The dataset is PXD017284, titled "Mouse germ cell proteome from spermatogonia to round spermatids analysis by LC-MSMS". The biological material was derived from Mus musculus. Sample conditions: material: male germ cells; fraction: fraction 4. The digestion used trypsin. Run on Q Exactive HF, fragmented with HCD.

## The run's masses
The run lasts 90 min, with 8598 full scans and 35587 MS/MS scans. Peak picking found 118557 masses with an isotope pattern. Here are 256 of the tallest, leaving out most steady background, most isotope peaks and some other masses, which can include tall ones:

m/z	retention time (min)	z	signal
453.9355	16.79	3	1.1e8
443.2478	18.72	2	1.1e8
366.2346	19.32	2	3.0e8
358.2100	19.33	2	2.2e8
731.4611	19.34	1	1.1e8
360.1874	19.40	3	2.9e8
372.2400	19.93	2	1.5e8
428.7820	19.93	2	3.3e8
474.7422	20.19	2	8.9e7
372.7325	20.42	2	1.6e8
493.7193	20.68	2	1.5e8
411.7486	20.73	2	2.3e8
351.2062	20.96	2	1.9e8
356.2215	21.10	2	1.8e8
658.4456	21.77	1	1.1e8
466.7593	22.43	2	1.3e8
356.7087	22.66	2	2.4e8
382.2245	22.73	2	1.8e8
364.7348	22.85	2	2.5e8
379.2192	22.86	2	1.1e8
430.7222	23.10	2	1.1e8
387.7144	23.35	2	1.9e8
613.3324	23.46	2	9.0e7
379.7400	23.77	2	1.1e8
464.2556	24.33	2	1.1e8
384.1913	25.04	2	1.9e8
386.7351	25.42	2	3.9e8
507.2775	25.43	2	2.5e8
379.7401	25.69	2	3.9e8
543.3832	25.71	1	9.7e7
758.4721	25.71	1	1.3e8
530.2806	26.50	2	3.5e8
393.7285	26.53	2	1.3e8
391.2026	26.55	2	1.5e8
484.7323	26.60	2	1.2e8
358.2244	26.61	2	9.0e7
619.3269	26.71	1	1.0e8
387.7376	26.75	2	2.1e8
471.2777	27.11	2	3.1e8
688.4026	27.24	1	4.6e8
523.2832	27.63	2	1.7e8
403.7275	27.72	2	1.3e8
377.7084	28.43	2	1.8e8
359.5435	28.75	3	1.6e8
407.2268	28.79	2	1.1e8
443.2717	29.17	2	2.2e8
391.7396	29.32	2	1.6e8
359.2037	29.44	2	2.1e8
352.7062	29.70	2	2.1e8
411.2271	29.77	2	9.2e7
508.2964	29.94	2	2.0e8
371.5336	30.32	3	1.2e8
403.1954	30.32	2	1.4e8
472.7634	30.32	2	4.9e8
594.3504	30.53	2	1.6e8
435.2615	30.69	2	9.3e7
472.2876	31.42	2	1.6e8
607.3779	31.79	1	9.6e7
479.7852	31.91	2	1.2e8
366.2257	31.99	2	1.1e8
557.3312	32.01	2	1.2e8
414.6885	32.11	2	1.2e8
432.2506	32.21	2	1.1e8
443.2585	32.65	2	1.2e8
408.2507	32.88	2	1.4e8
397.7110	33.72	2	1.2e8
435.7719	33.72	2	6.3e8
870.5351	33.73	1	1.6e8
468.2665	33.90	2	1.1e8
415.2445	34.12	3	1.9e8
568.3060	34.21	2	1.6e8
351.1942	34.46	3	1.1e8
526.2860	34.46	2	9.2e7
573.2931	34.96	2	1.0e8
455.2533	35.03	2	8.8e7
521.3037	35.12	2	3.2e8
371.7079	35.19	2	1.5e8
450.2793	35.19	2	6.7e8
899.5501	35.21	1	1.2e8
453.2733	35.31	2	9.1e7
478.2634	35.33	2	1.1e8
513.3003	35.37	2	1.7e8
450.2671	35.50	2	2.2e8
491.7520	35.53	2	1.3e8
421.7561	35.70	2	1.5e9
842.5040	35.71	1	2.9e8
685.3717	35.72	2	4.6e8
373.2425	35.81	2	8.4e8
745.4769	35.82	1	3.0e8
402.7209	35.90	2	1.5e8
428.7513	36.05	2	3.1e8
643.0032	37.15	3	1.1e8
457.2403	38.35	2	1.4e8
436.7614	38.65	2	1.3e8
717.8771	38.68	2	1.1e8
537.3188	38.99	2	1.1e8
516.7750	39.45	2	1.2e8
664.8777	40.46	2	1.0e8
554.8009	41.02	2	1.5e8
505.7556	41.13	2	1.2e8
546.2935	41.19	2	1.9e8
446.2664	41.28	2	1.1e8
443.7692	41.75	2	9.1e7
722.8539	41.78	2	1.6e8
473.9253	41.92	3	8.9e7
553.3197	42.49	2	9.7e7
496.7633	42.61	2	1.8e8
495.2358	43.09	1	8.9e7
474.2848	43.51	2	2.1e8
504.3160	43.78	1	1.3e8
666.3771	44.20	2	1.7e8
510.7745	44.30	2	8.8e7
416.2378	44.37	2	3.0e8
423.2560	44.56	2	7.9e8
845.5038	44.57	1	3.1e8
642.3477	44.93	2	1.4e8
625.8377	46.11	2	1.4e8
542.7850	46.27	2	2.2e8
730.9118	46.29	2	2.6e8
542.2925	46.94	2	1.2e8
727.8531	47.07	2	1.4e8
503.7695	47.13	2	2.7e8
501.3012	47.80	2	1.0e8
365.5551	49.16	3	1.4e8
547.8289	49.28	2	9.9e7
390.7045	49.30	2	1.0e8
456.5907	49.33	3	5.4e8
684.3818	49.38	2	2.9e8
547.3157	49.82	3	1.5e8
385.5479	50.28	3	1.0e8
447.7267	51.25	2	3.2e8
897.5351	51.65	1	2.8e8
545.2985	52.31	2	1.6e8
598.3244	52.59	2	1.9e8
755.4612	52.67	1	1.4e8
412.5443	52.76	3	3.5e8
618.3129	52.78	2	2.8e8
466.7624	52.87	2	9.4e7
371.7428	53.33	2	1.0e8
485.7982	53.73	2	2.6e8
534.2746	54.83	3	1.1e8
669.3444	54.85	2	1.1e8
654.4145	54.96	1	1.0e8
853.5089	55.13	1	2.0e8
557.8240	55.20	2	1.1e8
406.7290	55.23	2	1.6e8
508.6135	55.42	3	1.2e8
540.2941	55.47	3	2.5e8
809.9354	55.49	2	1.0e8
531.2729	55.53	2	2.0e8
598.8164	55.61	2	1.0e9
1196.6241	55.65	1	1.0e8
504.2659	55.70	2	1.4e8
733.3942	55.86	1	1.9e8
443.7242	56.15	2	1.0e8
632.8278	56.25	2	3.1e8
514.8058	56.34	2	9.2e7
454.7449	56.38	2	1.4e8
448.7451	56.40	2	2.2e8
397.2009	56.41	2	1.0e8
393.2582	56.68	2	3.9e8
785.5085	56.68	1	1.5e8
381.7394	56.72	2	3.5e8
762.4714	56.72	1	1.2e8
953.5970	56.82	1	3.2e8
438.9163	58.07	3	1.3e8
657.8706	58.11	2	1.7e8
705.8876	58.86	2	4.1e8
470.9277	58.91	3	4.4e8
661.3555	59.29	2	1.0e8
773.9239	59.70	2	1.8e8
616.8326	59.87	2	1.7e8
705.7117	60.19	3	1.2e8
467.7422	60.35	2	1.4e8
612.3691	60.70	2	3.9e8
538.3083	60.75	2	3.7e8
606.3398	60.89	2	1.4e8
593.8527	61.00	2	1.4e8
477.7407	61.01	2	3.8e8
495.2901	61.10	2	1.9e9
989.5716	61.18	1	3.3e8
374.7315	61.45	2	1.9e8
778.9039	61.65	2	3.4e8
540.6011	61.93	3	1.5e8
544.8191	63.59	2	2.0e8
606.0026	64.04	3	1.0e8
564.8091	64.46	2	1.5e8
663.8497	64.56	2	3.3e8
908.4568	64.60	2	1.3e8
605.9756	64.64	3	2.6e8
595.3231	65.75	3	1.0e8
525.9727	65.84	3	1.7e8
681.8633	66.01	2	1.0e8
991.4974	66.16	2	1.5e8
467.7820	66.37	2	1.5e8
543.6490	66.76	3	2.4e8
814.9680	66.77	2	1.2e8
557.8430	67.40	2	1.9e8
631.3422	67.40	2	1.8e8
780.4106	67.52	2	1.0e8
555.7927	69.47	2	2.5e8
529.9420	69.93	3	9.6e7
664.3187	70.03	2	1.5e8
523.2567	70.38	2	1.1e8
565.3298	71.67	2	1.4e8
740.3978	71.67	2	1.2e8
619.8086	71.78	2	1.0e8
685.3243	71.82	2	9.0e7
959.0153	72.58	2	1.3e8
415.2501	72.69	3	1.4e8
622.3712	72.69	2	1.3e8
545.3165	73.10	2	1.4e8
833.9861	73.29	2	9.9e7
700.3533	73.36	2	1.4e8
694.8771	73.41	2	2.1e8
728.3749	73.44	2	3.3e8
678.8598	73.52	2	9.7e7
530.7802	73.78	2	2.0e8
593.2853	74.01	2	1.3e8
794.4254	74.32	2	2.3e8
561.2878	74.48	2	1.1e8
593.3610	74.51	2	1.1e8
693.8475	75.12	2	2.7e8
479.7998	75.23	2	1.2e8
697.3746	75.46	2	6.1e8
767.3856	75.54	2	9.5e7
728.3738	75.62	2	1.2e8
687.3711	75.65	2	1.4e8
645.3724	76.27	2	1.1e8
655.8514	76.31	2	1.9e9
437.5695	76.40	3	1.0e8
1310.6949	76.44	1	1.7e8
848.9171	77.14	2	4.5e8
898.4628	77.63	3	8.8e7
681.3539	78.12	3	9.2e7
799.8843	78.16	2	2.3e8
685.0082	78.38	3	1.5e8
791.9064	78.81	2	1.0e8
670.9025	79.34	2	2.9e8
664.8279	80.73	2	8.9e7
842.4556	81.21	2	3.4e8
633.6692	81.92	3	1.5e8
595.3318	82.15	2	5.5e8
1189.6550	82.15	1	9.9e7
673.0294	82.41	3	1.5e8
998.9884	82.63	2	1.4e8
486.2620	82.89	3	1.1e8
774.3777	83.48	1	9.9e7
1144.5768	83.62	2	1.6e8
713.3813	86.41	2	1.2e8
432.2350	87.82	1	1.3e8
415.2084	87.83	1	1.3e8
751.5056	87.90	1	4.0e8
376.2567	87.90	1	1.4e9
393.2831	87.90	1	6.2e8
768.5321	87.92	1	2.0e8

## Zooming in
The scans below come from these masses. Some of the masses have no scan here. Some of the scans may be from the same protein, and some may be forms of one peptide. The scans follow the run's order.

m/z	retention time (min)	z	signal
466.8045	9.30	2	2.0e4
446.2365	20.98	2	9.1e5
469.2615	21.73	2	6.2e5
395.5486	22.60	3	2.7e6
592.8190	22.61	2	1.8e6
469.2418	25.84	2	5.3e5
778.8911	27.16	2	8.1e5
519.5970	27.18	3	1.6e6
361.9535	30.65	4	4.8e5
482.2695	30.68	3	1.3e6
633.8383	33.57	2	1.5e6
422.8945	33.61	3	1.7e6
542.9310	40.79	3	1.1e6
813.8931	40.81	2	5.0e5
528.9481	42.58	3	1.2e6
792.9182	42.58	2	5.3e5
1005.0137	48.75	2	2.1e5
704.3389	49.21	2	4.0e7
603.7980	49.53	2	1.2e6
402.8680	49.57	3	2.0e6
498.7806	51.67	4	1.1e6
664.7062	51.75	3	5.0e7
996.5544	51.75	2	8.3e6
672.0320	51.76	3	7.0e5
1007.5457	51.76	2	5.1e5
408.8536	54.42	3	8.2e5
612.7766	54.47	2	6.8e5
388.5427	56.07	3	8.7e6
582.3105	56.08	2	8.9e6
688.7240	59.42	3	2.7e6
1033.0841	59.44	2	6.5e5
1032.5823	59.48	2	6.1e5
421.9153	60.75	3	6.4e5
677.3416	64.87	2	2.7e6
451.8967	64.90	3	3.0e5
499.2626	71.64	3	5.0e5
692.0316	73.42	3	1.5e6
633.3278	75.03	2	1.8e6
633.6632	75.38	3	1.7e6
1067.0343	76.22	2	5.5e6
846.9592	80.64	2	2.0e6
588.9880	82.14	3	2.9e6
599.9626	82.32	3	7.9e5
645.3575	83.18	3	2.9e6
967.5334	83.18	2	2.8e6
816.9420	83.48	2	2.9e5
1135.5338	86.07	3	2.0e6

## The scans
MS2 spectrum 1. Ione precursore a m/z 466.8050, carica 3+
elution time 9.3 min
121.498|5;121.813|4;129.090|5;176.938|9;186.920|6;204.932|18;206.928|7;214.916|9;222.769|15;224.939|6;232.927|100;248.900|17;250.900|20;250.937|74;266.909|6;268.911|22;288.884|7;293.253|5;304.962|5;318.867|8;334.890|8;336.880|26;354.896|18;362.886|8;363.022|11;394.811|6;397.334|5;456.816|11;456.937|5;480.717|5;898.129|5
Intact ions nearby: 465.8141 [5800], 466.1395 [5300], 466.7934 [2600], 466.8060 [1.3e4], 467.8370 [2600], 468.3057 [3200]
Possible peptides: unidentified

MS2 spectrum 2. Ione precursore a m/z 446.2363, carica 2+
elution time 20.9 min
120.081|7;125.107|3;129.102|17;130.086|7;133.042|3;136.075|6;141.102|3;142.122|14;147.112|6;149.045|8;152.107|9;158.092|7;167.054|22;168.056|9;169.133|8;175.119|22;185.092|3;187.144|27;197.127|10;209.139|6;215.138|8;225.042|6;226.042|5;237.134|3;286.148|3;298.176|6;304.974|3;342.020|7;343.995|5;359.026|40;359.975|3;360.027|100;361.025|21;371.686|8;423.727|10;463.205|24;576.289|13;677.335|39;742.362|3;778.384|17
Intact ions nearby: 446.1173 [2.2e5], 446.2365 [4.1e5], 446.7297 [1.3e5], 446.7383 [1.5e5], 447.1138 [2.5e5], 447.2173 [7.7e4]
Possible peptides:
1) LTTIC[Carbamidomethyl]QR	99%
Source protein: DNA polymerase epsilon catalytic subunit A (Pole, Q9WVF7)
Ion assignments: [(133.042, "imm. C(cam)"), (158.092, "y1-NH3"), (175.119, "y1"), (187.144, "a2"), (197.127, "b2-H2O"), (215.138, "b2"), (286.148, "y2-NH3"), (298.176, "b3-H2O"), (463.205, "y3"), (576.289, "y4"), (677.335, "y5"), (778.384, "y6")]

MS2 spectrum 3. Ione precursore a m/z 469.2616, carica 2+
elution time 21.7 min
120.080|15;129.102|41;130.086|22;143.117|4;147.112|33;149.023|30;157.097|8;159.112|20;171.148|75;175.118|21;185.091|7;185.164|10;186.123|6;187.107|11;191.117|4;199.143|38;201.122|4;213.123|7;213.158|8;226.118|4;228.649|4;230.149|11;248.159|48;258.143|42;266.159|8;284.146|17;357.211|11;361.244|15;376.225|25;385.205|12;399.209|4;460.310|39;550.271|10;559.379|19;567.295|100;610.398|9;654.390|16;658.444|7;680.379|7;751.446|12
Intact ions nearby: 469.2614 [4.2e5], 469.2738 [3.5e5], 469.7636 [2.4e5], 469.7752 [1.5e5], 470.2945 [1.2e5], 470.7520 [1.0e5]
Possible peptides:
1) SGLLPAHSR	95%
Source protein: Testis-expressed protein 2 (Tex2, Q6ZPJ0)
Ion assignments: [(175.118, "y1"), (230.149, "a3"), (258.143, "b3"), (399.209, "y3"), (550.271, "y5-NH3"), (567.295, "y5"), (680.379, "y6")]

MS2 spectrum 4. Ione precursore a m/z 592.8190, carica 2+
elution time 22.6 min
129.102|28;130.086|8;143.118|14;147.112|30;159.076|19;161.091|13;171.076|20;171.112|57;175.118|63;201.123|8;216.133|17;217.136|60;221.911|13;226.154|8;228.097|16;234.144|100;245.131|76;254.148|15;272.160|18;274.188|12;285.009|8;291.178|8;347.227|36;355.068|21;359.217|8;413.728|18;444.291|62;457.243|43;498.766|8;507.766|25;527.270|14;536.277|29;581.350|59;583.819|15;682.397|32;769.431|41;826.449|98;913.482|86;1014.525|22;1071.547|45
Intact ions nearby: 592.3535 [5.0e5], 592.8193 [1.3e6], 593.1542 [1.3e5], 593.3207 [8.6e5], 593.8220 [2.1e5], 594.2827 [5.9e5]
Possible peptides:
1) LGTSGSTHGLVR	99%
Source protein: Trinucleotide repeat-containing gene 6C protein (Tnrc6c, Q3UHC0)
Ion assignments: [(143.118, "a2"), (159.076, "internal-GT"), (171.112, "b2"), (175.118, "y1"), (254.148, "b3-H2O"), (272.160, "b3"), (274.188, "y2"), (413.728, "y8++"), (444.291, "y4"), (457.243, "y9++"), (498.766, "y10-H2O++"), (507.766, "y10++"), (527.270, "y11-H2O++"), (536.277, "y11++"), (581.350, "y5"), (583.819, "precursor-H2O++"), (682.397, "y6"), (769.431, "y7"), (826.449, "y8"), (913.482, "y9"), (1014.525, "y10"), (1071.547, "y11")]

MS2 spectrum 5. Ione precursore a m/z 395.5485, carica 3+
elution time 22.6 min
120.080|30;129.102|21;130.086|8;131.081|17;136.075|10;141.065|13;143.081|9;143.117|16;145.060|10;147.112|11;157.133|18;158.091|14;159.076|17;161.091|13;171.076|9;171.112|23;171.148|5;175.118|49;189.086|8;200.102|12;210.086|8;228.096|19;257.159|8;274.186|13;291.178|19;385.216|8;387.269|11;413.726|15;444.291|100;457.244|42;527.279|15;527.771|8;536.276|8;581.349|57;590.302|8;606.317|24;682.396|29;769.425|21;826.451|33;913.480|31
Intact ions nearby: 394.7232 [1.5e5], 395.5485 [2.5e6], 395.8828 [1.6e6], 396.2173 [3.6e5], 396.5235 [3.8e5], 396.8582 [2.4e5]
Same neutral mass as scan 4, at another charge and at about the same time. Shared peaks include scan 4's y5, y6, y7, y8, y8++, y9, y9++ and y11++.
Possible peptides:
1) LGTSGSTHGLVR	99%
Source protein: Trinucleotide repeat-containing gene 6C protein (Tnrc6c, Q3UHC0)
Ion assignments: [(131.081, "internal-GT-CO"), (141.065, "internal-GT-H2O"), (143.117, "a2"), (145.060, "internal-SG"), (158.091, "y1-NH3"), (159.076, "internal-GT"), (161.091, "internal-TS-CO"), (171.076, "internal-TS-H2O"), (171.112, "b2"), (175.118, "y1"), (189.086, "internal-TS"), (257.159, "y2-NH3"), (274.186, "y2"), (291.178, "y5++"), (385.216, "y7++"), (387.269, "y3"), (413.726, "y8++"), (444.291, "y4"), (457.244, "y9++"), (536.276, "y11++"), (581.349, "y5"), (682.396, "y6"), (769.425, "y7"), (826.451, "y8"), (913.480, "y9")]

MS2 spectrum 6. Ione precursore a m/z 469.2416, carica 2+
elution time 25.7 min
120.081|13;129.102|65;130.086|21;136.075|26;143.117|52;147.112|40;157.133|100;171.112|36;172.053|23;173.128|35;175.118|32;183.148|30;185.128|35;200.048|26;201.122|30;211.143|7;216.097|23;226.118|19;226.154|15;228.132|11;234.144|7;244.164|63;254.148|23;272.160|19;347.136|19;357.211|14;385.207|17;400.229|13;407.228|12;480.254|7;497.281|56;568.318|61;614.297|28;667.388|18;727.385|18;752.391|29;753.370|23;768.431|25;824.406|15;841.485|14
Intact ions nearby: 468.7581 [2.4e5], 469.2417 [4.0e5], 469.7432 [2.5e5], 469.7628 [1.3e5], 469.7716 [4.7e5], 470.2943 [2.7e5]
Possible peptides:
1) IASQMYPK	99%
Source protein: Melanoregulin (Mreg, Q6NVG5)
Ion assignments: [(129.102, "y1-H2O"), (130.086, "y1-NH3"), (136.075, "imm. Y"), (147.112, "y1"), (157.133, "a2"), (185.128, "b2"), (226.154, "y2-H2O"), (244.164, "y2"), (254.148, "b3-H2O"), (272.160, "b3"), (347.136, "internal-SQM"), (407.228, "y3"), (753.370, "y6"), (824.406, "y7")]

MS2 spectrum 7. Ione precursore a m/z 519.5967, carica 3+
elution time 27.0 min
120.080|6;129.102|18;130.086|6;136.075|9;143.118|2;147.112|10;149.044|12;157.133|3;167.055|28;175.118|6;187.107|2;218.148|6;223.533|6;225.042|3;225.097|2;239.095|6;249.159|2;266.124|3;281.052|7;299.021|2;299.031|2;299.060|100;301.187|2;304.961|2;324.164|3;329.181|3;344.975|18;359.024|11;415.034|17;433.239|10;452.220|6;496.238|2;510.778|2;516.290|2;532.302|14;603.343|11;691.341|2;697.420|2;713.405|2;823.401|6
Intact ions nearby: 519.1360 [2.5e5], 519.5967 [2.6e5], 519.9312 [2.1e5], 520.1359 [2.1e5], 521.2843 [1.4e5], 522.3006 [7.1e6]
Possible peptides:
1) SVHQLGSNMAVSQAK	99%
Source protein: Zinc finger ZZ-type and EF-hand domain-containing protein 1 (Zzef1, Q5SSH7)
Ion assignments: [(129.102, "y1-H2O"), (130.086, "y1-NH3"), (147.112, "y1"), (187.107, "b2"), (218.148, "y2"), (324.164, "b3"), (329.181, "y3-NH3"), (433.239, "y4"), (452.220, "b4"), (532.302, "y5"), (603.343, "y6"), (691.341, "b7-H2O"), (823.401, "b8")]

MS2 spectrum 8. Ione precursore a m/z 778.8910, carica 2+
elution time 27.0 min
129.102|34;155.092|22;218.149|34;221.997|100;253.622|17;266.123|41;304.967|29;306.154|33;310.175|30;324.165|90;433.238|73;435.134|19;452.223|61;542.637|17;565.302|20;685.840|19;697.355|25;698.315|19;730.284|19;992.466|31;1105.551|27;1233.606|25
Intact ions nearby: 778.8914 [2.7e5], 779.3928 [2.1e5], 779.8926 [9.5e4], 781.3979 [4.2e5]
The same neutral mass as scan 7, at another charge and at about the same time. The peaks in common include scan 7's b3, b4, y2 and y4.
Possible peptides:
1) SVHQLGSNMAVSQAK	90%
Source protein: Zinc finger ZZ-type and EF-hand domain-containing protein 1 (Zzef1, Q5SSH7)
Ion assignments: [(129.102, "y1-H2O"), (218.149, "y2"), (266.123, "internal-HQ"), (306.154, "b3-H2O"), (324.165, "b3"), (433.238, "y4"), (452.223, "b4"), (565.302, "b5"), (685.840, "y13++"), (992.466, "y10"), (1105.551, "y11"), (1233.606, "y12")]

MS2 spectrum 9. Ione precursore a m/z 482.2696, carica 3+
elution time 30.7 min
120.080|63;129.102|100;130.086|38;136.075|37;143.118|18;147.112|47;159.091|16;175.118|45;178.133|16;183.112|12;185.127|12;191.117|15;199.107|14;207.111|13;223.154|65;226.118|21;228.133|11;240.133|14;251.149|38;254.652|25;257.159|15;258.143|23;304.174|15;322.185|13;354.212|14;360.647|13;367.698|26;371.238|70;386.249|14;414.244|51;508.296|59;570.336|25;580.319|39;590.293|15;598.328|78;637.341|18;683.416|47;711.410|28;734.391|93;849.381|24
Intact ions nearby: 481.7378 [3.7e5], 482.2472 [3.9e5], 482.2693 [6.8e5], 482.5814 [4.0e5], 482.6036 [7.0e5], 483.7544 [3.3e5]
Possible peptides:
1) RGTVPSLPEHPVR	99%
Source protein: Calmodulin-regulated spectrin-associated protein 3 (Camsap3, Q80VC9)
Ion assignments: [(175.118, "y1"), (240.133, "internal-GTV-H2O"), (254.652, "y4++"), (257.159, "y2-NH3"), (258.143, "internal-GTV"), (354.212, "y3-NH3"), (367.698, "y6++"), (371.238, "y3"), (386.249, "a4"), (414.244, "b4"), (508.296, "y4"), (570.336, "a6"), (580.319, "b6-H2O"), (598.328, "b6"), (637.341, "y5"), (683.416, "a7"), (711.410, "b7"), (734.391, "y6")]

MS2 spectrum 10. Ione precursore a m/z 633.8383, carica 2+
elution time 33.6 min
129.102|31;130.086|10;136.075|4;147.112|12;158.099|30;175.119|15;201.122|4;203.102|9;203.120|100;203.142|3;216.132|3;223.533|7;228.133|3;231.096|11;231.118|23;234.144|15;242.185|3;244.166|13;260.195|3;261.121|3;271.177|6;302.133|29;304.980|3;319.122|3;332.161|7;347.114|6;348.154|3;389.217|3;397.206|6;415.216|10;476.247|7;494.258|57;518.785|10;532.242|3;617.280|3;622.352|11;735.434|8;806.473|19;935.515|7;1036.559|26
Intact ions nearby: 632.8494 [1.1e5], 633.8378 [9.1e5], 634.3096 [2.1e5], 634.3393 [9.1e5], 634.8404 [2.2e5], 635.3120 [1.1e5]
Possible peptides:
1) MVTEALKPYSK	99%
Source protein: Glucose-6-phosphate isomerase (Gpi, P06745)
Ion assignments: [(129.102, "y1-H2O"), (130.086, "y1-NH3"), (136.075, "imm. Y"), (147.112, "y1"), (201.122, "internal-VT"), (203.102, "internal-TE-CO"), (203.120, "a2"), (216.132, "y2-H2O"), (231.096, "internal-TE"), (231.118, "b2"), (234.144, "y2"), (242.185, "internal-LK"), (261.121, "internal-PY"), (302.133, "internal-TEA"), (332.161, "b3"), (348.154, "internal-PYS"), (389.217, "internal-KPY"), (397.206, "y3"), (415.216, "internal-TEAL"), (476.247, "y4-H2O"), (494.258, "y4"), (518.785, "y9++"), (532.242, "b5"), (622.352, "y5"), (735.434, "y6"), (806.473, "y7"), (935.515, "y8"), (1036.559, "y9")]

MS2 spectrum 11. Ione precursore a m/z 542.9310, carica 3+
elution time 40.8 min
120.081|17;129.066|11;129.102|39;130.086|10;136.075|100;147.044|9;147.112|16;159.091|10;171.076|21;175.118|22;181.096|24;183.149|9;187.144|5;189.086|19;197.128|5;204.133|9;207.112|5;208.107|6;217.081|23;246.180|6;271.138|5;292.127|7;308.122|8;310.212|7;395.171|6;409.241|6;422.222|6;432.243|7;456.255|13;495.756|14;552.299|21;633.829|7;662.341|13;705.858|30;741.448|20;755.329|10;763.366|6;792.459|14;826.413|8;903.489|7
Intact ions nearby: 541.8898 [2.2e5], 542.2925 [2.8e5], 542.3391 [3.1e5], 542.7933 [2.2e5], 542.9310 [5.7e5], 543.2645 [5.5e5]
Possible peptides:
1) TDSGYLFSGSRPPSR	99%
Source protein: Transmembrane protein 201 (Tmem201, A2A8U2)
Ion assignments: [(120.081, "imm. F"), (136.075, "imm. Y"), (175.118, "y1"), (189.086, "a2"), (217.081, "b2"), (292.127, "internal-FSG"), (308.122, "internal-SGY"), (422.222, "y8++"), (456.255, "y4"), (495.756, "y9++"), (552.299, "y10++"), (633.829, "y11++"), (662.341, "y12++"), (705.858, "y13++"), (763.366, "y14++"), (826.413, "y8-NH3")]

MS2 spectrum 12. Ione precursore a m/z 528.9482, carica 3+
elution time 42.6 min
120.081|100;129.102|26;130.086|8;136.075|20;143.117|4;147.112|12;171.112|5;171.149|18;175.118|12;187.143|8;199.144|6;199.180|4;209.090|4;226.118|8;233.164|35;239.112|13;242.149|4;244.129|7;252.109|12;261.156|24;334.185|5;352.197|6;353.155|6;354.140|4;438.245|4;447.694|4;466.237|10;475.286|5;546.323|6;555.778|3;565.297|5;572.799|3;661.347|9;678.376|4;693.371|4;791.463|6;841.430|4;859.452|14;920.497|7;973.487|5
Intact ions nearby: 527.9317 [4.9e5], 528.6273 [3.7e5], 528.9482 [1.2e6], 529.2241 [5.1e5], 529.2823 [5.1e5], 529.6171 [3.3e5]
Possible peptides:
1) FLITHNPTN[Deamidated]ATLNK	95%
Source protein: Protein tyrosine phosphatase type IVA 1 (Ptp4a1, Q63739) (or a close relative)
Ion assignments: [(120.081, "imm. F"), (129.102, "y1-H2O"), (130.086, "y1-NH3"), (147.112, "y1"), (233.164, "a2"), (239.112, "internal-TH"), (244.129, "y2-NH3"), (252.109, "internal-HN"), (261.156, "b2"), (334.185, "internal-ITH-H2O"), (352.197, "internal-ITH"), (353.155, "internal-THN"), (466.237, "internal-ITHN"), (475.286, "b4"), (546.323, "y5"), (555.778, "b10++"), (661.347, "y6"), (841.430, "y8-H2O"), (859.452, "y8"), (973.487, "y9")]

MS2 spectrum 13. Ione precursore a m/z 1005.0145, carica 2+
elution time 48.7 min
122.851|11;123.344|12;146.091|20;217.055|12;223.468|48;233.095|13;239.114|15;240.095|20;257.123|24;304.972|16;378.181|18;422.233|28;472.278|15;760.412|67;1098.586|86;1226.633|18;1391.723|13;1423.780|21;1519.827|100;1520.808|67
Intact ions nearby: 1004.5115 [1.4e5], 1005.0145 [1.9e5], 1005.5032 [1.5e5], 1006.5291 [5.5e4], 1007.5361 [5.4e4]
Possible peptides:
1) TMQQPPVQPLNSSQPSLR picked at isotope +1	60%
Source protein: Trinucleotide repeat-containing gene 6C protein (Tnrc6c, Q3UHC0), if the peptide is right
Ion assignments: [(233.095, "b2"), (257.123, "internal-QQ"), (760.412, "y14++"), (1098.586, "y10"), (1226.633, "y11"), (1519.827, "y14")]

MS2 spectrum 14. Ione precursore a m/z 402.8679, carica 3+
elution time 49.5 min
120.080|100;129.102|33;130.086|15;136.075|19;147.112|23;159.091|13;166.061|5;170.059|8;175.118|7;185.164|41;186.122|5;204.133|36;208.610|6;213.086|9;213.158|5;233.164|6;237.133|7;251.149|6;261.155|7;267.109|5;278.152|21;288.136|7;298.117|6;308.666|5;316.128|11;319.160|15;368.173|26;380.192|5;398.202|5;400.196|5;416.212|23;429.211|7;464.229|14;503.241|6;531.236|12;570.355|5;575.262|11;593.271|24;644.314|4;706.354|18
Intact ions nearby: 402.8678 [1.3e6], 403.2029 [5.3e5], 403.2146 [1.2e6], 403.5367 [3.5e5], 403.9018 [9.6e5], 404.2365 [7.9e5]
Possible peptides:
1) MVHYLFPDGK	99%
Source protein: Protein DPCD (Dpcd, Q8BPA8)
Ion assignments: [(120.080, "imm. F"), (129.102, "y1-H2O"), (130.086, "y1-NH3"), (136.075, "imm. Y"), (147.112, "y1"), (186.122, "y2-H2O"), (204.133, "y2"), (208.610, "y4++"), (213.086, "internal-PD"), (237.133, "internal-VH"), (319.160, "y3"), (368.173, "b3"), (398.202, "y4-H2O"), (400.196, "internal-VHY"), (416.212, "y4"), (503.241, "a4"), (531.236, "b4"), (644.314, "b5")]

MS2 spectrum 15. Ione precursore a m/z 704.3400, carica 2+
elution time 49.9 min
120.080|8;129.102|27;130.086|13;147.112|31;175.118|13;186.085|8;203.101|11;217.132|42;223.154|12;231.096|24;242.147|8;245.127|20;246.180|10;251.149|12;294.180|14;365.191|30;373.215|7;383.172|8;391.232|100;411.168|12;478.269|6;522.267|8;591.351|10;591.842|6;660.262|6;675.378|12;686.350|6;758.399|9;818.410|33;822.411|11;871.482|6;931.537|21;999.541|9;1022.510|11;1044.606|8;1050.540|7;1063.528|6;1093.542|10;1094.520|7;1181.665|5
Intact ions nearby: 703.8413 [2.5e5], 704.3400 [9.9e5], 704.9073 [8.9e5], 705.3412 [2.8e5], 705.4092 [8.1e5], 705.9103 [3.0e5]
Possible peptides:
1) GQQAGFPGSTGPFR picked at isotope +1	75%
Source protein: E3 ubiquitin-protein ligase RNF34 (Rnf34, Q99KR6), if the peptide is right
Ion assignments: [(120.080, "imm. F"), (175.118, "y1"), (186.085, "b2"), (818.410, "y8"), (1022.510, "y10"), (1093.542, "y11")]

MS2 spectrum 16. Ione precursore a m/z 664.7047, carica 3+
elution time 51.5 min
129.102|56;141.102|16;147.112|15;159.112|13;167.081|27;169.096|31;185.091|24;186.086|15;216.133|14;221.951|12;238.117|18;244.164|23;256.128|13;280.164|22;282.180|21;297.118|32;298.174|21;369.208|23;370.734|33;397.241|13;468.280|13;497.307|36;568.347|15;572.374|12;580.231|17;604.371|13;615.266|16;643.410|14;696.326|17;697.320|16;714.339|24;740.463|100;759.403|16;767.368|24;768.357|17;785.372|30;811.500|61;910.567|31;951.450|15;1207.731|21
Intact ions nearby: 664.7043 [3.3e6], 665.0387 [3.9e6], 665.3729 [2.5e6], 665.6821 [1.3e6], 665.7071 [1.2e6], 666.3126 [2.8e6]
Possible peptides:
1) QGQETAVAPSLVAPALSKPK	99%
Source protein: Microtubule-associated protein RP/EB family member 1 (Mapre1, Q61166)
Ion assignments: [(129.102, "y1-H2O"), (141.102, "internal-AP-CO"), (147.112, "y1"), (167.081, "internal-PS-H2O"), (169.096, "internal-AP"), (185.091, "internal-PS"), (186.086, "b2"), (216.133, "internal-SK"), (238.117, "internal-APS-H2O"), (244.164, "y2"), (256.128, "internal-APS"), (280.164, "internal-PSL-H2O"), (282.180, "internal-PAL"), (297.118, "b3-NH3"), (298.174, "internal-PSL"), (369.208, "internal-APSL"), (370.734, "y7++"), (397.241, "internal-PSLV"), (468.280, "internal-PSLVA"), (497.307, "internal-PALSK"), (572.374, "y5"), (604.371, "y12++"), (615.266, "b6"), (643.410, "y6"), (696.326, "b7-H2O"), (714.339, "b7"), (740.463, "y7"), (767.368, "b8-H2O"), (785.372, "b8"), (811.500, "y8"), (910.567, "y9"), (951.450, "b10-H2O"), (1207.731, "y12")]

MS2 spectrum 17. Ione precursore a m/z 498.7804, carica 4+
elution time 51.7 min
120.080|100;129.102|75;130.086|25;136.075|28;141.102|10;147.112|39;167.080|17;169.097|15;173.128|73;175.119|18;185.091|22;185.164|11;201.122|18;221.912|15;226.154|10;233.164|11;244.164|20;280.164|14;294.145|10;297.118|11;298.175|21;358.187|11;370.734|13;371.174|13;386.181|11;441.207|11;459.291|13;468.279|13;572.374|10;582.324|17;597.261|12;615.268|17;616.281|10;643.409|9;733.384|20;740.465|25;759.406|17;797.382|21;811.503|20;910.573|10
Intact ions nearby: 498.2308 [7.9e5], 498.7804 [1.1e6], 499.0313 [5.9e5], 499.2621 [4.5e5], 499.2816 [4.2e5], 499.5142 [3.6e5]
Same neutral mass as scan 16, at another charge and at about the same time. Shared peaks include that scan's y1, y2, y5, y6, y7, y7++, y8 and y9.
Possible peptides:
1) QGQETAVAPSLVAPALSKPK	90%
Source protein: Microtubule-associated protein RP/EB family member 1 (Mapre1, Q61166)
Ion assignments: [(129.102, "y1-H2O"), (130.086, "y1-NH3"), (147.112, "y1"), (226.154, "y2-H2O"), (244.164, "y2"), (280.164, "internal-PSL-H2O"), (297.118, "b3-NH3"), (298.175, "internal-PSL"), (370.734, "y7++"), (459.291, "y4"), (468.279, "internal-PSLVA"), (572.374, "y5"), (597.261, "b6-H2O"), (615.268, "b6"), (643.409, "y6"), (740.465, "y7"), (811.503, "y8"), (910.573, "y9")]

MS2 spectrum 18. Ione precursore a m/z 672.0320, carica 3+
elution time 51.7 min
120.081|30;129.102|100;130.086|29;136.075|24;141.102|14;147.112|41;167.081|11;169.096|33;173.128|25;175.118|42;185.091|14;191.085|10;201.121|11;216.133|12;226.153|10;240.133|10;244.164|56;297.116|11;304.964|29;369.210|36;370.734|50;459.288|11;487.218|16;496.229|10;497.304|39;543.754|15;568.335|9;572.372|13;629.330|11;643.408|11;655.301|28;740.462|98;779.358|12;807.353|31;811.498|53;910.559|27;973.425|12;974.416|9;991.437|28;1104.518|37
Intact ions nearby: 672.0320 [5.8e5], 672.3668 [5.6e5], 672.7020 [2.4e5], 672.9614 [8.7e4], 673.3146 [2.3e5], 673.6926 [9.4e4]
Relative to scan 17, the neutral mass is about 21.98 Da heavier. The peaks in common include scan 17's y2, y4, y5, y6, y7, y7++, y8 and y9.
Possible peptides:
1) QGQETAVAPSLVAPALSKPK plus a sodium ion in place of a proton (+21.982 Da), site not determined	90%
Source protein: Microtubule-associated protein RP/EB family member 1 (Mapre1, Q61166)
Ion assignments: [(129.102, "y1-H2O"), (130.086, "y1-NH3"), (141.102, "internal-AP-CO"), (147.112, "y1"), (167.081, "internal-PS-H2O"), (169.096, "internal-AP"), (173.128, "internal-SL-CO"), (185.091, "internal-PS"), (201.121, "internal-SL"), (216.133, "internal-SK"), (226.153, "y2-H2O"), (240.133, "internal-APA"), (244.164, "y2"), (297.116, "b3-NH3"), (369.210, "internal-APSL"), (370.734, "y7++"), (459.288, "y4"), (497.304, "internal-PALSK"), (572.372, "y5"), (643.408, "y6"), (740.462, "y7"), (779.358, "a8"), (807.353, "b8"), (811.498, "y8"), (910.559, "y9"), (973.425, "b10-H2O"), (974.416, "b10-NH3"), (991.437, "b10"), (1104.518, "b11")]

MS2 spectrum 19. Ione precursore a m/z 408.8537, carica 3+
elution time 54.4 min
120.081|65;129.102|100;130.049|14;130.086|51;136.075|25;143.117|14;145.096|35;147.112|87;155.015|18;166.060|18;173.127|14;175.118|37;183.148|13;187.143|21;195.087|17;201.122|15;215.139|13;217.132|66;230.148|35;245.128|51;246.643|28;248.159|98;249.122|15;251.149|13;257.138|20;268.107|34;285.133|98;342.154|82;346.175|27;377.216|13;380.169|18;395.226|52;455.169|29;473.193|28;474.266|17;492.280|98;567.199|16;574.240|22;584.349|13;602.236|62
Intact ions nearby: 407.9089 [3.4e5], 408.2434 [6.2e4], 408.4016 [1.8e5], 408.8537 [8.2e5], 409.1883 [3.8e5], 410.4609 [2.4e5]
Possible peptides:
1) FHGMEMPFTK	99%
Source protein: Choline/ethanolamine kinase (Chkb, O55229)
Ion assignments: [(120.081, "imm. F"), (129.102, "y1-H2O"), (130.086, "y1-NH3"), (147.112, "y1"), (195.087, "internal-HG"), (217.132, "internal-PF-CO"), (230.148, "y2-H2O"), (245.128, "internal-PF"), (246.643, "y4++"), (248.159, "y2"), (249.122, "internal-FT"), (257.138, "a2"), (285.133, "b2"), (342.154, "b3"), (346.175, "internal-PFT"), (377.216, "y3-H2O"), (395.226, "y3"), (455.169, "internal-HGME"), (473.193, "b4"), (474.266, "y4-H2O"), (492.280, "y4"), (574.240, "a5"), (602.236, "b5")]

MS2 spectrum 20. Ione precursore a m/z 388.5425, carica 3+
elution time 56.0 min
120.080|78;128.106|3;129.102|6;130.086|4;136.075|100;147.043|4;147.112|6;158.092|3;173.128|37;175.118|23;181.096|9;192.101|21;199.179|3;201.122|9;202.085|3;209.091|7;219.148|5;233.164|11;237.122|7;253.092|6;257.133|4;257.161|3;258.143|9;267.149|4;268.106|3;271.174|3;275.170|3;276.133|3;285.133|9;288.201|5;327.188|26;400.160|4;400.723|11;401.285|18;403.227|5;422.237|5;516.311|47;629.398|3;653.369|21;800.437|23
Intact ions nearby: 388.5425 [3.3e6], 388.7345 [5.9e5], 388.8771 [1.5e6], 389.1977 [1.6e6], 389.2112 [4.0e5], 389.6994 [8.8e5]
Possible peptides:
1) YTVFHDLIR	99%
Source protein: Cyclin-G-associated kinase (Gak, Q99KY4)
Ion assignments: [(120.080, "imm. F"), (136.075, "imm. Y"), (158.092, "y1-NH3"), (173.128, "internal-TV-CO"), (175.118, "y1"), (201.122, "internal-TV"), (237.122, "a2"), (253.092, "internal-HD"), (271.174, "y2-NH3"), (285.133, "internal-FH"), (288.201, "y2"), (327.188, "y5++"), (400.160, "internal-FHD"), (400.723, "y6++"), (401.285, "y3"), (516.311, "y4"), (653.369, "y5"), (800.437, "y6")]

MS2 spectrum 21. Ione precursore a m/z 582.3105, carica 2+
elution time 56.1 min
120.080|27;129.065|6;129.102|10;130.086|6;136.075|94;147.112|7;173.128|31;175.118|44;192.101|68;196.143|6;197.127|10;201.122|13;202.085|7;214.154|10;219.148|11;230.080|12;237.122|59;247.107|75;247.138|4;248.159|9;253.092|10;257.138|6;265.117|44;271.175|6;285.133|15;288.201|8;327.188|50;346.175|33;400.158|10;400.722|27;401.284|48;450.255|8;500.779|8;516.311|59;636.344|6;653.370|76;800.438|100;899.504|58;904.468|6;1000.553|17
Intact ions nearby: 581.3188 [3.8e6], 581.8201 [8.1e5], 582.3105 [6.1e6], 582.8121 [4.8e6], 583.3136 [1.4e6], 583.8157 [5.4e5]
The same neutral mass as scan 20, at another charge and at about the same time. Shared peaks include that scan's y1, y2, y3, y4, y5, y5++, y6 and y6++.
Possible peptides:
1) YTVFHDLIR	99%
Source protein: Cyclin-G-associated kinase (Gak, Q99KY4)
Ion assignments: [(120.080, "imm. F"), (136.075, "imm. Y"), (173.128, "internal-TV-CO"), (175.118, "y1"), (201.122, "internal-TV"), (237.122, "a2"), (247.107, "b2-H2O"), (253.092, "internal-HD"), (257.138, "internal-FH-CO"), (265.117, "b2"), (271.175, "y2-NH3"), (285.133, "internal-FH"), (288.201, "y2"), (327.188, "y5++"), (346.175, "b3-H2O"), (400.158, "internal-FHD"), (400.722, "y6++"), (401.284, "y3"), (450.255, "y7++"), (500.779, "y8++"), (516.311, "y4"), (636.344, "y5-NH3"), (653.370, "y5"), (800.438, "y6"), (899.504, "y7"), (1000.553, "y8")]

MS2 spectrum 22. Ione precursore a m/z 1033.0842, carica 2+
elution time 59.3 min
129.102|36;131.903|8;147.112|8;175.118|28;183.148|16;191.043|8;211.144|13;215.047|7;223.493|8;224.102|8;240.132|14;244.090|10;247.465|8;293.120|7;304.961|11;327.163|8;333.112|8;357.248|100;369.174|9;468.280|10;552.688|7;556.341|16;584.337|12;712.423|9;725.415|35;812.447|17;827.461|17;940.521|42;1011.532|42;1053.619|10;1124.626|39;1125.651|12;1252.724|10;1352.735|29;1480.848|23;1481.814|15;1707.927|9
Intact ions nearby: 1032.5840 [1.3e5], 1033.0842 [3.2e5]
Possible peptides:
1) KVNEIKDILAQSPAAEPLK picked at isotope +1	99%
Source protein: Laminin subunit beta-1 (Lamb1, P02469)
Ion assignments: [(129.102, "y1-H2O"), (147.112, "y1"), (211.144, "b2-NH3"), (240.132, "internal-PAA"), (244.090, "internal-NE"), (327.163, "internal-SPAA"), (357.248, "y3"), (369.174, "internal-PAAE"), (468.280, "y4-H2O"), (556.341, "a5"), (584.337, "b5"), (712.423, "b6"), (725.415, "y7"), (812.447, "y8"), (827.461, "b7"), (940.521, "y9"), (1011.532, "y10"), (1053.619, "b9"), (1124.626, "y11"), (1252.724, "b11"), (1352.735, "y13"), (1480.848, "y14"), (1707.927, "b16")]

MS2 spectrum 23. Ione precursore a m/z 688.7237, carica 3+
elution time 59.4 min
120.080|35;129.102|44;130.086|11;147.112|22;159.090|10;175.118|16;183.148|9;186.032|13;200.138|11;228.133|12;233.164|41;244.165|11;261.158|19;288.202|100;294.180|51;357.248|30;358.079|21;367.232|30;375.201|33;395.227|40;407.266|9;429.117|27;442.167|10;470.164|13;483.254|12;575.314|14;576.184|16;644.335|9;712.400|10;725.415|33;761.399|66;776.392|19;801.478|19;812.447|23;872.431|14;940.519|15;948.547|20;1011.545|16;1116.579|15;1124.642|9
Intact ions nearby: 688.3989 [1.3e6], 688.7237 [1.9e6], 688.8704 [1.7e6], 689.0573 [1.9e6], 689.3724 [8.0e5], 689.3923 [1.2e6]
Possible peptides:
1) KVNEIKDILAQSPAAEPLK	90%
Source protein: Laminin subunit beta-1 (Lamb1, P02469)
Ion assignments: [(129.102, "y1-H2O"), (130.086, "y1-NH3"), (147.112, "y1"), (357.248, "y3"), (725.415, "y7"), (812.447, "y8"), (940.519, "y9"), (1011.545, "y10"), (1124.642, "y11")]

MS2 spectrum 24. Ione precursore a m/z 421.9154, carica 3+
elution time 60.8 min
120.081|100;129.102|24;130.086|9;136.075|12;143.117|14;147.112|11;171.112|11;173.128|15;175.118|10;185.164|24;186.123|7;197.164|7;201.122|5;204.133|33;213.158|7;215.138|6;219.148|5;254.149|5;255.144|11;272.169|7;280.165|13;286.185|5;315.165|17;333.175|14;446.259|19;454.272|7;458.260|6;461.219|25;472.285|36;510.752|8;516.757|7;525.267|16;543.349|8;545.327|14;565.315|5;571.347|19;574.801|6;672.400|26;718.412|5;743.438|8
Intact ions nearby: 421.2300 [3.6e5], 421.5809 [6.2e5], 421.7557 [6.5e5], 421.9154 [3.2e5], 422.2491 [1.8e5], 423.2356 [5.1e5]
Possible peptides:
1) KISELFVLEGK picked at isotope +1	99%
Source protein: DNA polymerase epsilon catalytic subunit A (Pole, Q9WVF7)
Ion assignments: [(120.081, "imm. F"), (129.102, "y1-H2O"), (130.086, "y1-NH3"), (147.112, "y1"), (173.128, "internal-IS-CO"), (185.164, "internal-VL-CO"), (186.123, "y2-H2O"), (201.122, "internal-IS"), (204.133, "y2"), (213.158, "internal-VL"), (315.165, "y3-H2O"), (333.175, "y3"), (446.259, "y4"), (458.260, "b4"), (543.349, "a5"), (545.327, "y5"), (571.347, "b5"), (718.412, "b6")]

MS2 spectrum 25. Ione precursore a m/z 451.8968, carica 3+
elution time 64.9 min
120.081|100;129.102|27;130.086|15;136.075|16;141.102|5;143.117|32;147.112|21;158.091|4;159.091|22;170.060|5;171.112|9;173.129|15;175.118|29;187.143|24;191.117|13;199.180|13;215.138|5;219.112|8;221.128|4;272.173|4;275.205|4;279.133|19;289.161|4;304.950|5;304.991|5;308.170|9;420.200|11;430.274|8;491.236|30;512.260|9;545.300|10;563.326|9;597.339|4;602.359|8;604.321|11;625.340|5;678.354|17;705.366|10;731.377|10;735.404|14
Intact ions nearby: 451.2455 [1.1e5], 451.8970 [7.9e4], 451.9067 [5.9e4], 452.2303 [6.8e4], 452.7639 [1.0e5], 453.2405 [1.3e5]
Possible peptides:
1) FTTDAITLAMNR	99%
Source protein: Proteasome subunit beta (Psmb9, A0A0R4J256)
Ion assignments: [(120.081, "imm. F"), (158.091, "y1-NH3"), (175.118, "y1"), (221.128, "a2"), (289.161, "y2"), (420.200, "y3"), (491.236, "y4"), (604.321, "y5"), (705.366, "y6")]

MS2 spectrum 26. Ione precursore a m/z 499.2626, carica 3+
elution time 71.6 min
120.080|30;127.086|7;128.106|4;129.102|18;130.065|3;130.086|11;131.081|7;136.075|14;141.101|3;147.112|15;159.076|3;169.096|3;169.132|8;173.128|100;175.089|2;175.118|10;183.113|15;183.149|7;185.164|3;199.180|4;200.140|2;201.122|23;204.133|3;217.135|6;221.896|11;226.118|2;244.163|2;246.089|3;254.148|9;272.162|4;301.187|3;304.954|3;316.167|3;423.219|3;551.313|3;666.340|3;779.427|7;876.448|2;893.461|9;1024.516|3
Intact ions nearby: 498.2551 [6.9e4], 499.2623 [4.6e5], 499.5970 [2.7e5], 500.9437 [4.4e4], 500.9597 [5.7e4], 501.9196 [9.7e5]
Possible peptides:
1) SILSAMNLDKFEK	99%
Source protein: GTPase-activating Rap/Ran-GAP domain-like protein 3 (Garnl3, Q3V0G7)
Ion assignments: [(120.080, "imm. F"), (129.102, "y1-H2O"), (130.065, "y2-NH3++"), (130.086, "y1-NH3"), (131.081, "internal-SA-CO"), (147.112, "y1"), (159.076, "internal-SA"), (173.128, "a2"), (183.113, "b2-H2O"), (201.122, "b2"), (246.089, "internal-MN"), (423.219, "y3"), (551.313, "y4"), (666.340, "y5"), (779.427, "y6"), (876.448, "y7-NH3"), (893.461, "y7"), (1024.516, "y8")]

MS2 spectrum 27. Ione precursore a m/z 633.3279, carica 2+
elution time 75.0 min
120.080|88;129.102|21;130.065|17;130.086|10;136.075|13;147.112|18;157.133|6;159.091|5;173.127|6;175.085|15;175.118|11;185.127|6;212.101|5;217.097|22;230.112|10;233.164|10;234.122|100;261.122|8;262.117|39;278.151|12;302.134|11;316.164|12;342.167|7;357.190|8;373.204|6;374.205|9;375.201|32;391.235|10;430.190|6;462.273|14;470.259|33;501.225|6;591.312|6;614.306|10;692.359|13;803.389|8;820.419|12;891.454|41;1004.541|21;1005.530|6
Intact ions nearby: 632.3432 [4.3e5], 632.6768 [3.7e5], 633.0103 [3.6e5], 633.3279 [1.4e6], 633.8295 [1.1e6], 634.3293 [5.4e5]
Possible peptides:
1) NFLAQTEALMK	99%
Source protein: Glucose-6-phosphate isomerase (Gpi, P06745)
Ion assignments: [(120.080, "imm. F"), (129.102, "y1-H2O"), (130.086, "y1-NH3"), (147.112, "y1"), (157.133, "internal-LA-CO"), (185.127, "internal-LA"), (212.101, "internal-QT-H2O"), (230.112, "internal-QT"), (234.122, "a2"), (262.117, "b2"), (278.151, "y2"), (302.134, "internal-TEA"), (357.190, "b3-H2O"), (374.205, "y3-NH3"), (375.201, "b3"), (391.235, "y3"), (430.190, "internal-AQTE"), (462.273, "y4"), (591.312, "y5"), (692.359, "y6"), (803.389, "y7-NH3"), (820.419, "y7"), (891.454, "y8"), (1004.541, "y9")]

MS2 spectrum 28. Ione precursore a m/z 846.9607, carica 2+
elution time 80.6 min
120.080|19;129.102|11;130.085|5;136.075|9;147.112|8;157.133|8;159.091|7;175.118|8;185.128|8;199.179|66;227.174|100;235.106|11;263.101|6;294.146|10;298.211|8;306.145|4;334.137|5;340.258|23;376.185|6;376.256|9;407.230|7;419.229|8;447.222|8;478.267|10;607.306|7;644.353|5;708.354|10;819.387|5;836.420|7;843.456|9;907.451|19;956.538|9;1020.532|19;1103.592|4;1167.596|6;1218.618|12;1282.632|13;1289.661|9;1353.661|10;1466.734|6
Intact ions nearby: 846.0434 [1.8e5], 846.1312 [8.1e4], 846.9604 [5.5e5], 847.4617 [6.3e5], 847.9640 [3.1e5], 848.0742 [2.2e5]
Possible peptides:
1) ILLAN[Deamidated]FLAQTEALM[Oxidation]K	99%
Source protein: Glucose-6-phosphate isomerase (Gpi, P06745)
Ion assignments: [(120.080, "imm. F"), (129.102, "y1-H2O"), (130.085, "y1-NH3"), (147.112, "y1"), (157.133, "internal-LA-CO"), (185.128, "internal-LA"), (199.179, "a2"), (227.174, "b2"), (235.106, "internal-N[Deamidated]F-CO"), (263.101, "internal-N[Deamidated]F"), (294.146, "y2"), (298.211, "internal-LLA"), (334.137, "internal-AN[Deamidated]F"), (340.258, "b3"), (376.185, "internal-N[Deamidated]FL"), (407.230, "y3"), (447.222, "internal-LAN[Deamidated]F"), (478.267, "y4"), (607.306, "y5"), (644.353, "y6-CH4SO"), (708.354, "y6"), (819.387, "y7-NH3"), (836.420, "y7"), (843.456, "y8-CH4SO"), (907.451, "y8"), (956.538, "y9-CH4SO"), (1020.532, "y9"), (1167.596, "y10"), (1282.632, "y11"), (1289.661, "y12-CH4SO"), (1353.661, "y12"), (1466.734, "y13")]

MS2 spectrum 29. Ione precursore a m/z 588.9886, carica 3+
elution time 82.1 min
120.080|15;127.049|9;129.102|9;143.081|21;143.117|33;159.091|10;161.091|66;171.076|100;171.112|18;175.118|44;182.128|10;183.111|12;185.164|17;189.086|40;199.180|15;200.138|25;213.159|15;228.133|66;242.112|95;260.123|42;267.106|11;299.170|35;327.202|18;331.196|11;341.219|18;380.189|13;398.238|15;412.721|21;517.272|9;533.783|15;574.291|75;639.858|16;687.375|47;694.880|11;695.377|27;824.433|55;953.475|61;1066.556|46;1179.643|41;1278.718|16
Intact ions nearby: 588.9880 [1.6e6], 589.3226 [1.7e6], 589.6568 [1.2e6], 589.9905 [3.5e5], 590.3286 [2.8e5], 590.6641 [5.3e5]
Possible peptides: not identified

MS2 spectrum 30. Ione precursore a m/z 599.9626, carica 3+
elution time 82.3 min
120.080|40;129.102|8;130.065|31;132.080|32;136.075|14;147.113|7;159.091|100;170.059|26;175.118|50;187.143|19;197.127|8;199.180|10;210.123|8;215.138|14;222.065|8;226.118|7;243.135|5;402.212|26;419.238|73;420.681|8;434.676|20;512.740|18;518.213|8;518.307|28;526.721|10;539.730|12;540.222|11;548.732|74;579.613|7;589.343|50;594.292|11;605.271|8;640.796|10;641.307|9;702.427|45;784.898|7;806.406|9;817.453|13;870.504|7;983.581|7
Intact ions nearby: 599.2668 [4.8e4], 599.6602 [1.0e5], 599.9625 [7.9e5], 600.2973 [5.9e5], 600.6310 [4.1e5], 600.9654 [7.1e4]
Possible peptides:
1) WTQTLAELDLAVPFR plus a calcium ion in place of two protons (+37.947 Da), site not determined	90%
Source protein: Nuclear migration protein nudC (Nudc, O35685)
Ion assignments: [(120.080, "imm. F"), (159.091, "imm. W"), (175.118, "y1"), (187.143, "internal-TL-CO"), (197.127, "internal-VP"), (210.123, "y3++"), (215.138, "internal-TL"), (402.212, "y3-NH3"), (419.238, "y3"), (518.307, "y4"), (589.343, "y5"), (594.292, "precursor-NH3+++"), (702.427, "y6"), (806.406, "y14++"), (817.453, "y7")]

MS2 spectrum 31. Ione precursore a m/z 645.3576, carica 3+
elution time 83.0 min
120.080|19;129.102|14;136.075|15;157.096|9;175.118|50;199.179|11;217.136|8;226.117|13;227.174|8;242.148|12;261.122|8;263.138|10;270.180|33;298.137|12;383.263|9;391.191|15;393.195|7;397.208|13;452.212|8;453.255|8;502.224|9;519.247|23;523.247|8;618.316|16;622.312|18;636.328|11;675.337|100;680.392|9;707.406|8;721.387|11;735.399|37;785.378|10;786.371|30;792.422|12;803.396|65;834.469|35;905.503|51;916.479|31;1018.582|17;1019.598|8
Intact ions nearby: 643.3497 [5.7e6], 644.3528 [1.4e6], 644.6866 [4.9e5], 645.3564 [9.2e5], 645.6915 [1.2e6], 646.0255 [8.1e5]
Possible peptides:
1) LPQPEAVVALLQGVQTDR	99%
Source protein: Protein scribble homolog (Scrib, Q80U72)
Ion assignments: [(129.102, "internal-GV-CO"), (157.096, "internal-GV"), (175.118, "y1"), (199.179, "internal-LL-CO"), (226.117, "internal-PQ"), (227.174, "internal-LL"), (242.148, "internal-LQ"), (270.180, "internal-AVV"), (298.137, "internal-PEA"), (383.263, "internal-VVAL"), (391.191, "y3"), (393.195, "y7-H2O++"), (397.208, "internal-PEAV"), (452.212, "internal-PQPE"), (502.224, "y4-NH3"), (519.247, "y4"), (523.247, "internal-PQPEA"), (618.316, "y5"), (622.312, "internal-PQPEAV"), (636.328, "b6"), (675.337, "y6"), (707.406, "a7"), (735.399, "b7"), (785.378, "y7-H2O"), (786.371, "y7-NH3"), (803.396, "y7"), (834.469, "b8"), (905.503, "b9"), (916.479, "y8"), (1018.582, "b10")]

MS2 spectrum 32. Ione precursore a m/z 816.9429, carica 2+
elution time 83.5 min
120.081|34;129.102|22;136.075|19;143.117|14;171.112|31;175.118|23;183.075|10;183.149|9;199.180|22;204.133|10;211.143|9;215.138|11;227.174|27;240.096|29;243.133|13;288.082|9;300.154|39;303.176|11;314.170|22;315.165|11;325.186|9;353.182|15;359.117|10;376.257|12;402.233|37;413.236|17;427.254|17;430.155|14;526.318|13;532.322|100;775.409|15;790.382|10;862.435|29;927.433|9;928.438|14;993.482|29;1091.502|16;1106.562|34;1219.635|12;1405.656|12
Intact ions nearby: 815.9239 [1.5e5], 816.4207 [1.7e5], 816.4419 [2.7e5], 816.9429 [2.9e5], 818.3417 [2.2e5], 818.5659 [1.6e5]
Possible peptides:
1) VAELLLMSGADPLFR picked at isotope +1	99%
Source protein: Ankyrin repeat domain-containing protein 31 (Ankrd31, A0A140LI88)
Ion assignments: [(120.081, "imm. F"), (143.117, "a2"), (171.112, "b2"), (175.118, "y1"), (183.149, "internal-PL-CO"), (199.180, "internal-LL-CO"), (211.143, "internal-PL"), (215.138, "internal-EL-CO"), (227.174, "internal-LL"), (243.133, "internal-EL"), (300.154, "b3"), (314.170, "internal-AEL"), (413.236, "b4"), (427.254, "internal-AELL"), (526.318, "b5"), (532.322, "y4"), (775.409, "y7"), (862.435, "y8"), (993.482, "y9"), (1106.562, "y10"), (1219.635, "y11")]

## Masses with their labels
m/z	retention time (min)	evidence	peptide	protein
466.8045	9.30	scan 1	unlabelled	-
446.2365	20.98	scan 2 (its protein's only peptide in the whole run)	LTTIC[Carbamidomethyl]QR	Pole (rests on one peptide)
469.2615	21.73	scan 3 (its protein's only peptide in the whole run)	SGLLPAHSR	Tex2 (rests on one peptide)
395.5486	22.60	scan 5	LGTSGSTHGLVR	Tnrc6c
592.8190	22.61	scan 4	LGTSGSTHGLVR	Tnrc6c
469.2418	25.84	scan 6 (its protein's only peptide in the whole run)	IASQMYPK	Mreg (rests on one peptide)
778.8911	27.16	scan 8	SVHQLGSNMAVSQAK	Zzef1
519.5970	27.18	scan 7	SVHQLGSNMAVSQAK	Zzef1
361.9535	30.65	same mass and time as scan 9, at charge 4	RGTVPSLPEHPVR	Camsap3
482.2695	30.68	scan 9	RGTVPSLPEHPVR	Camsap3
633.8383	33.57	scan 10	MVTEALKPYSK	Gpi
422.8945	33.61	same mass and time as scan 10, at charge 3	MVTEALKPYSK	Gpi
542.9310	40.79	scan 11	TDSGYLFSGSRPPSR	Tmem201
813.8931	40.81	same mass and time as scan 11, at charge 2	TDSGYLFSGSRPPSR	Tmem201
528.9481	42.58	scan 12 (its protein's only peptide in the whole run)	FLITHNPTN[Deamidated]ATLNK	Ptp4a1 (or a close relative) (rests on one peptide)
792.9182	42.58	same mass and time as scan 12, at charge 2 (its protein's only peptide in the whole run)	FLITHNPTN[Deamidated]ATLNK	Ptp4a1 (or a close relative) (rests on one peptide)
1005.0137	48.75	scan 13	TMQQPPVQPLNSSQPSLR picked at isotope +1 (uncertain)	Tnrc6c, if the peptide is right
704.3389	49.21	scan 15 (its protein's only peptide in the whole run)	GQQAGFPGSTGPFR picked at isotope +1 (uncertain)	Rnf34, if the peptide is right (rests on one peptide)
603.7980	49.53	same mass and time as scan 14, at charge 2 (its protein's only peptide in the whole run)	MVHYLFPDGK	Dpcd (rests on one peptide)
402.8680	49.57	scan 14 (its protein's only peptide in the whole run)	MVHYLFPDGK	Dpcd (rests on one peptide)
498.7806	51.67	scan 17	QGQETAVAPSLVAPALSKPK	Mapre1
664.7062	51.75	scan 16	QGQETAVAPSLVAPALSKPK	Mapre1
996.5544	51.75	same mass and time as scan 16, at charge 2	QGQETAVAPSLVAPALSKPK	Mapre1
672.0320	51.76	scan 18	QGQETAVAPSLVAPALSKPK with a sodium ion in place of a proton (+21.982 Da); the site is not settled	Mapre1
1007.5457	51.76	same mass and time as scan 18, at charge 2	QGQETAVAPSLVAPALSKPK with a sodium ion in place of a proton (+21.982 Da); the site is not settled	Mapre1
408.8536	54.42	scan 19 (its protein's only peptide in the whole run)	FHGMEMPFTK	Chkb (rests on one peptide)
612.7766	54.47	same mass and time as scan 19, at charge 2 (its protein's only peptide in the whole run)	FHGMEMPFTK	Chkb (rests on one peptide)
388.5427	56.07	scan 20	YTVFHDLIR	Gak
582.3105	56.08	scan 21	YTVFHDLIR	Gak
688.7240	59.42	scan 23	KVNEIKDILAQSPAAEPLK	Lamb1
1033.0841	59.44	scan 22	KVNEIKDILAQSPAAEPLK picked at isotope +1	Lamb1
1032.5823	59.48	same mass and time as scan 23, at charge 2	KVNEIKDILAQSPAAEPLK	Lamb1
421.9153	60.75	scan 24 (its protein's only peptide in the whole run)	KISELFVLEGK picked at isotope +1	Pole (rests on one peptide)
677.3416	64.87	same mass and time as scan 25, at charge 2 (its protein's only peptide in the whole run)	FTTDAITLAMNR	Psmb9 (rests on one peptide)
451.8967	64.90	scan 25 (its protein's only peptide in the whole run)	FTTDAITLAMNR	Psmb9 (rests on one peptide)
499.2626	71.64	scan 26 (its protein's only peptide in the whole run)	SILSAMNLDKFEK	Garnl3 (rests on one peptide)
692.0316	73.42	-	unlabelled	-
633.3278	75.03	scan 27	NFLAQTEALMK	Gpi
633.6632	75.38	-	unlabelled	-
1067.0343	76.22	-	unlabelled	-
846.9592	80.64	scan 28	ILLAN[Deamidated]FLAQTEALM[Oxidation]K	Gpi
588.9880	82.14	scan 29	unlabelled	-
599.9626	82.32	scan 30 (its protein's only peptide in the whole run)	WTQTLAELDLAVPFR and a calcium ion in place of two protons (+37.947 Da), position not fixed by the fragments	Nudc (rests on one peptide)
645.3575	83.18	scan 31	LPQPEAVVALLQGVQTDR	Scrib
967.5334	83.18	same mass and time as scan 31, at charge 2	LPQPEAVVALLQGVQTDR	Scrib
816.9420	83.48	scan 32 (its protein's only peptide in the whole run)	VAELLLMSGADPLFR picked at isotope +1	Ankrd31 (rests on one peptide)
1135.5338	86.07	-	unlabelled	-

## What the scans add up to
- Scans 2 and 24: 2 peptides of DNA polymerase epsilon catalytic subunit A (Pole, Q9WVF7). These scans cover residues 743-749 and 1182-1192 of its 2283 residues.
- Scans 10, 27 and 28: 3 peptides of Glucose-6-phosphate isomerase (Gpi, P06745). These scans cover residues 166-176 and 424-438 of its 558 residues.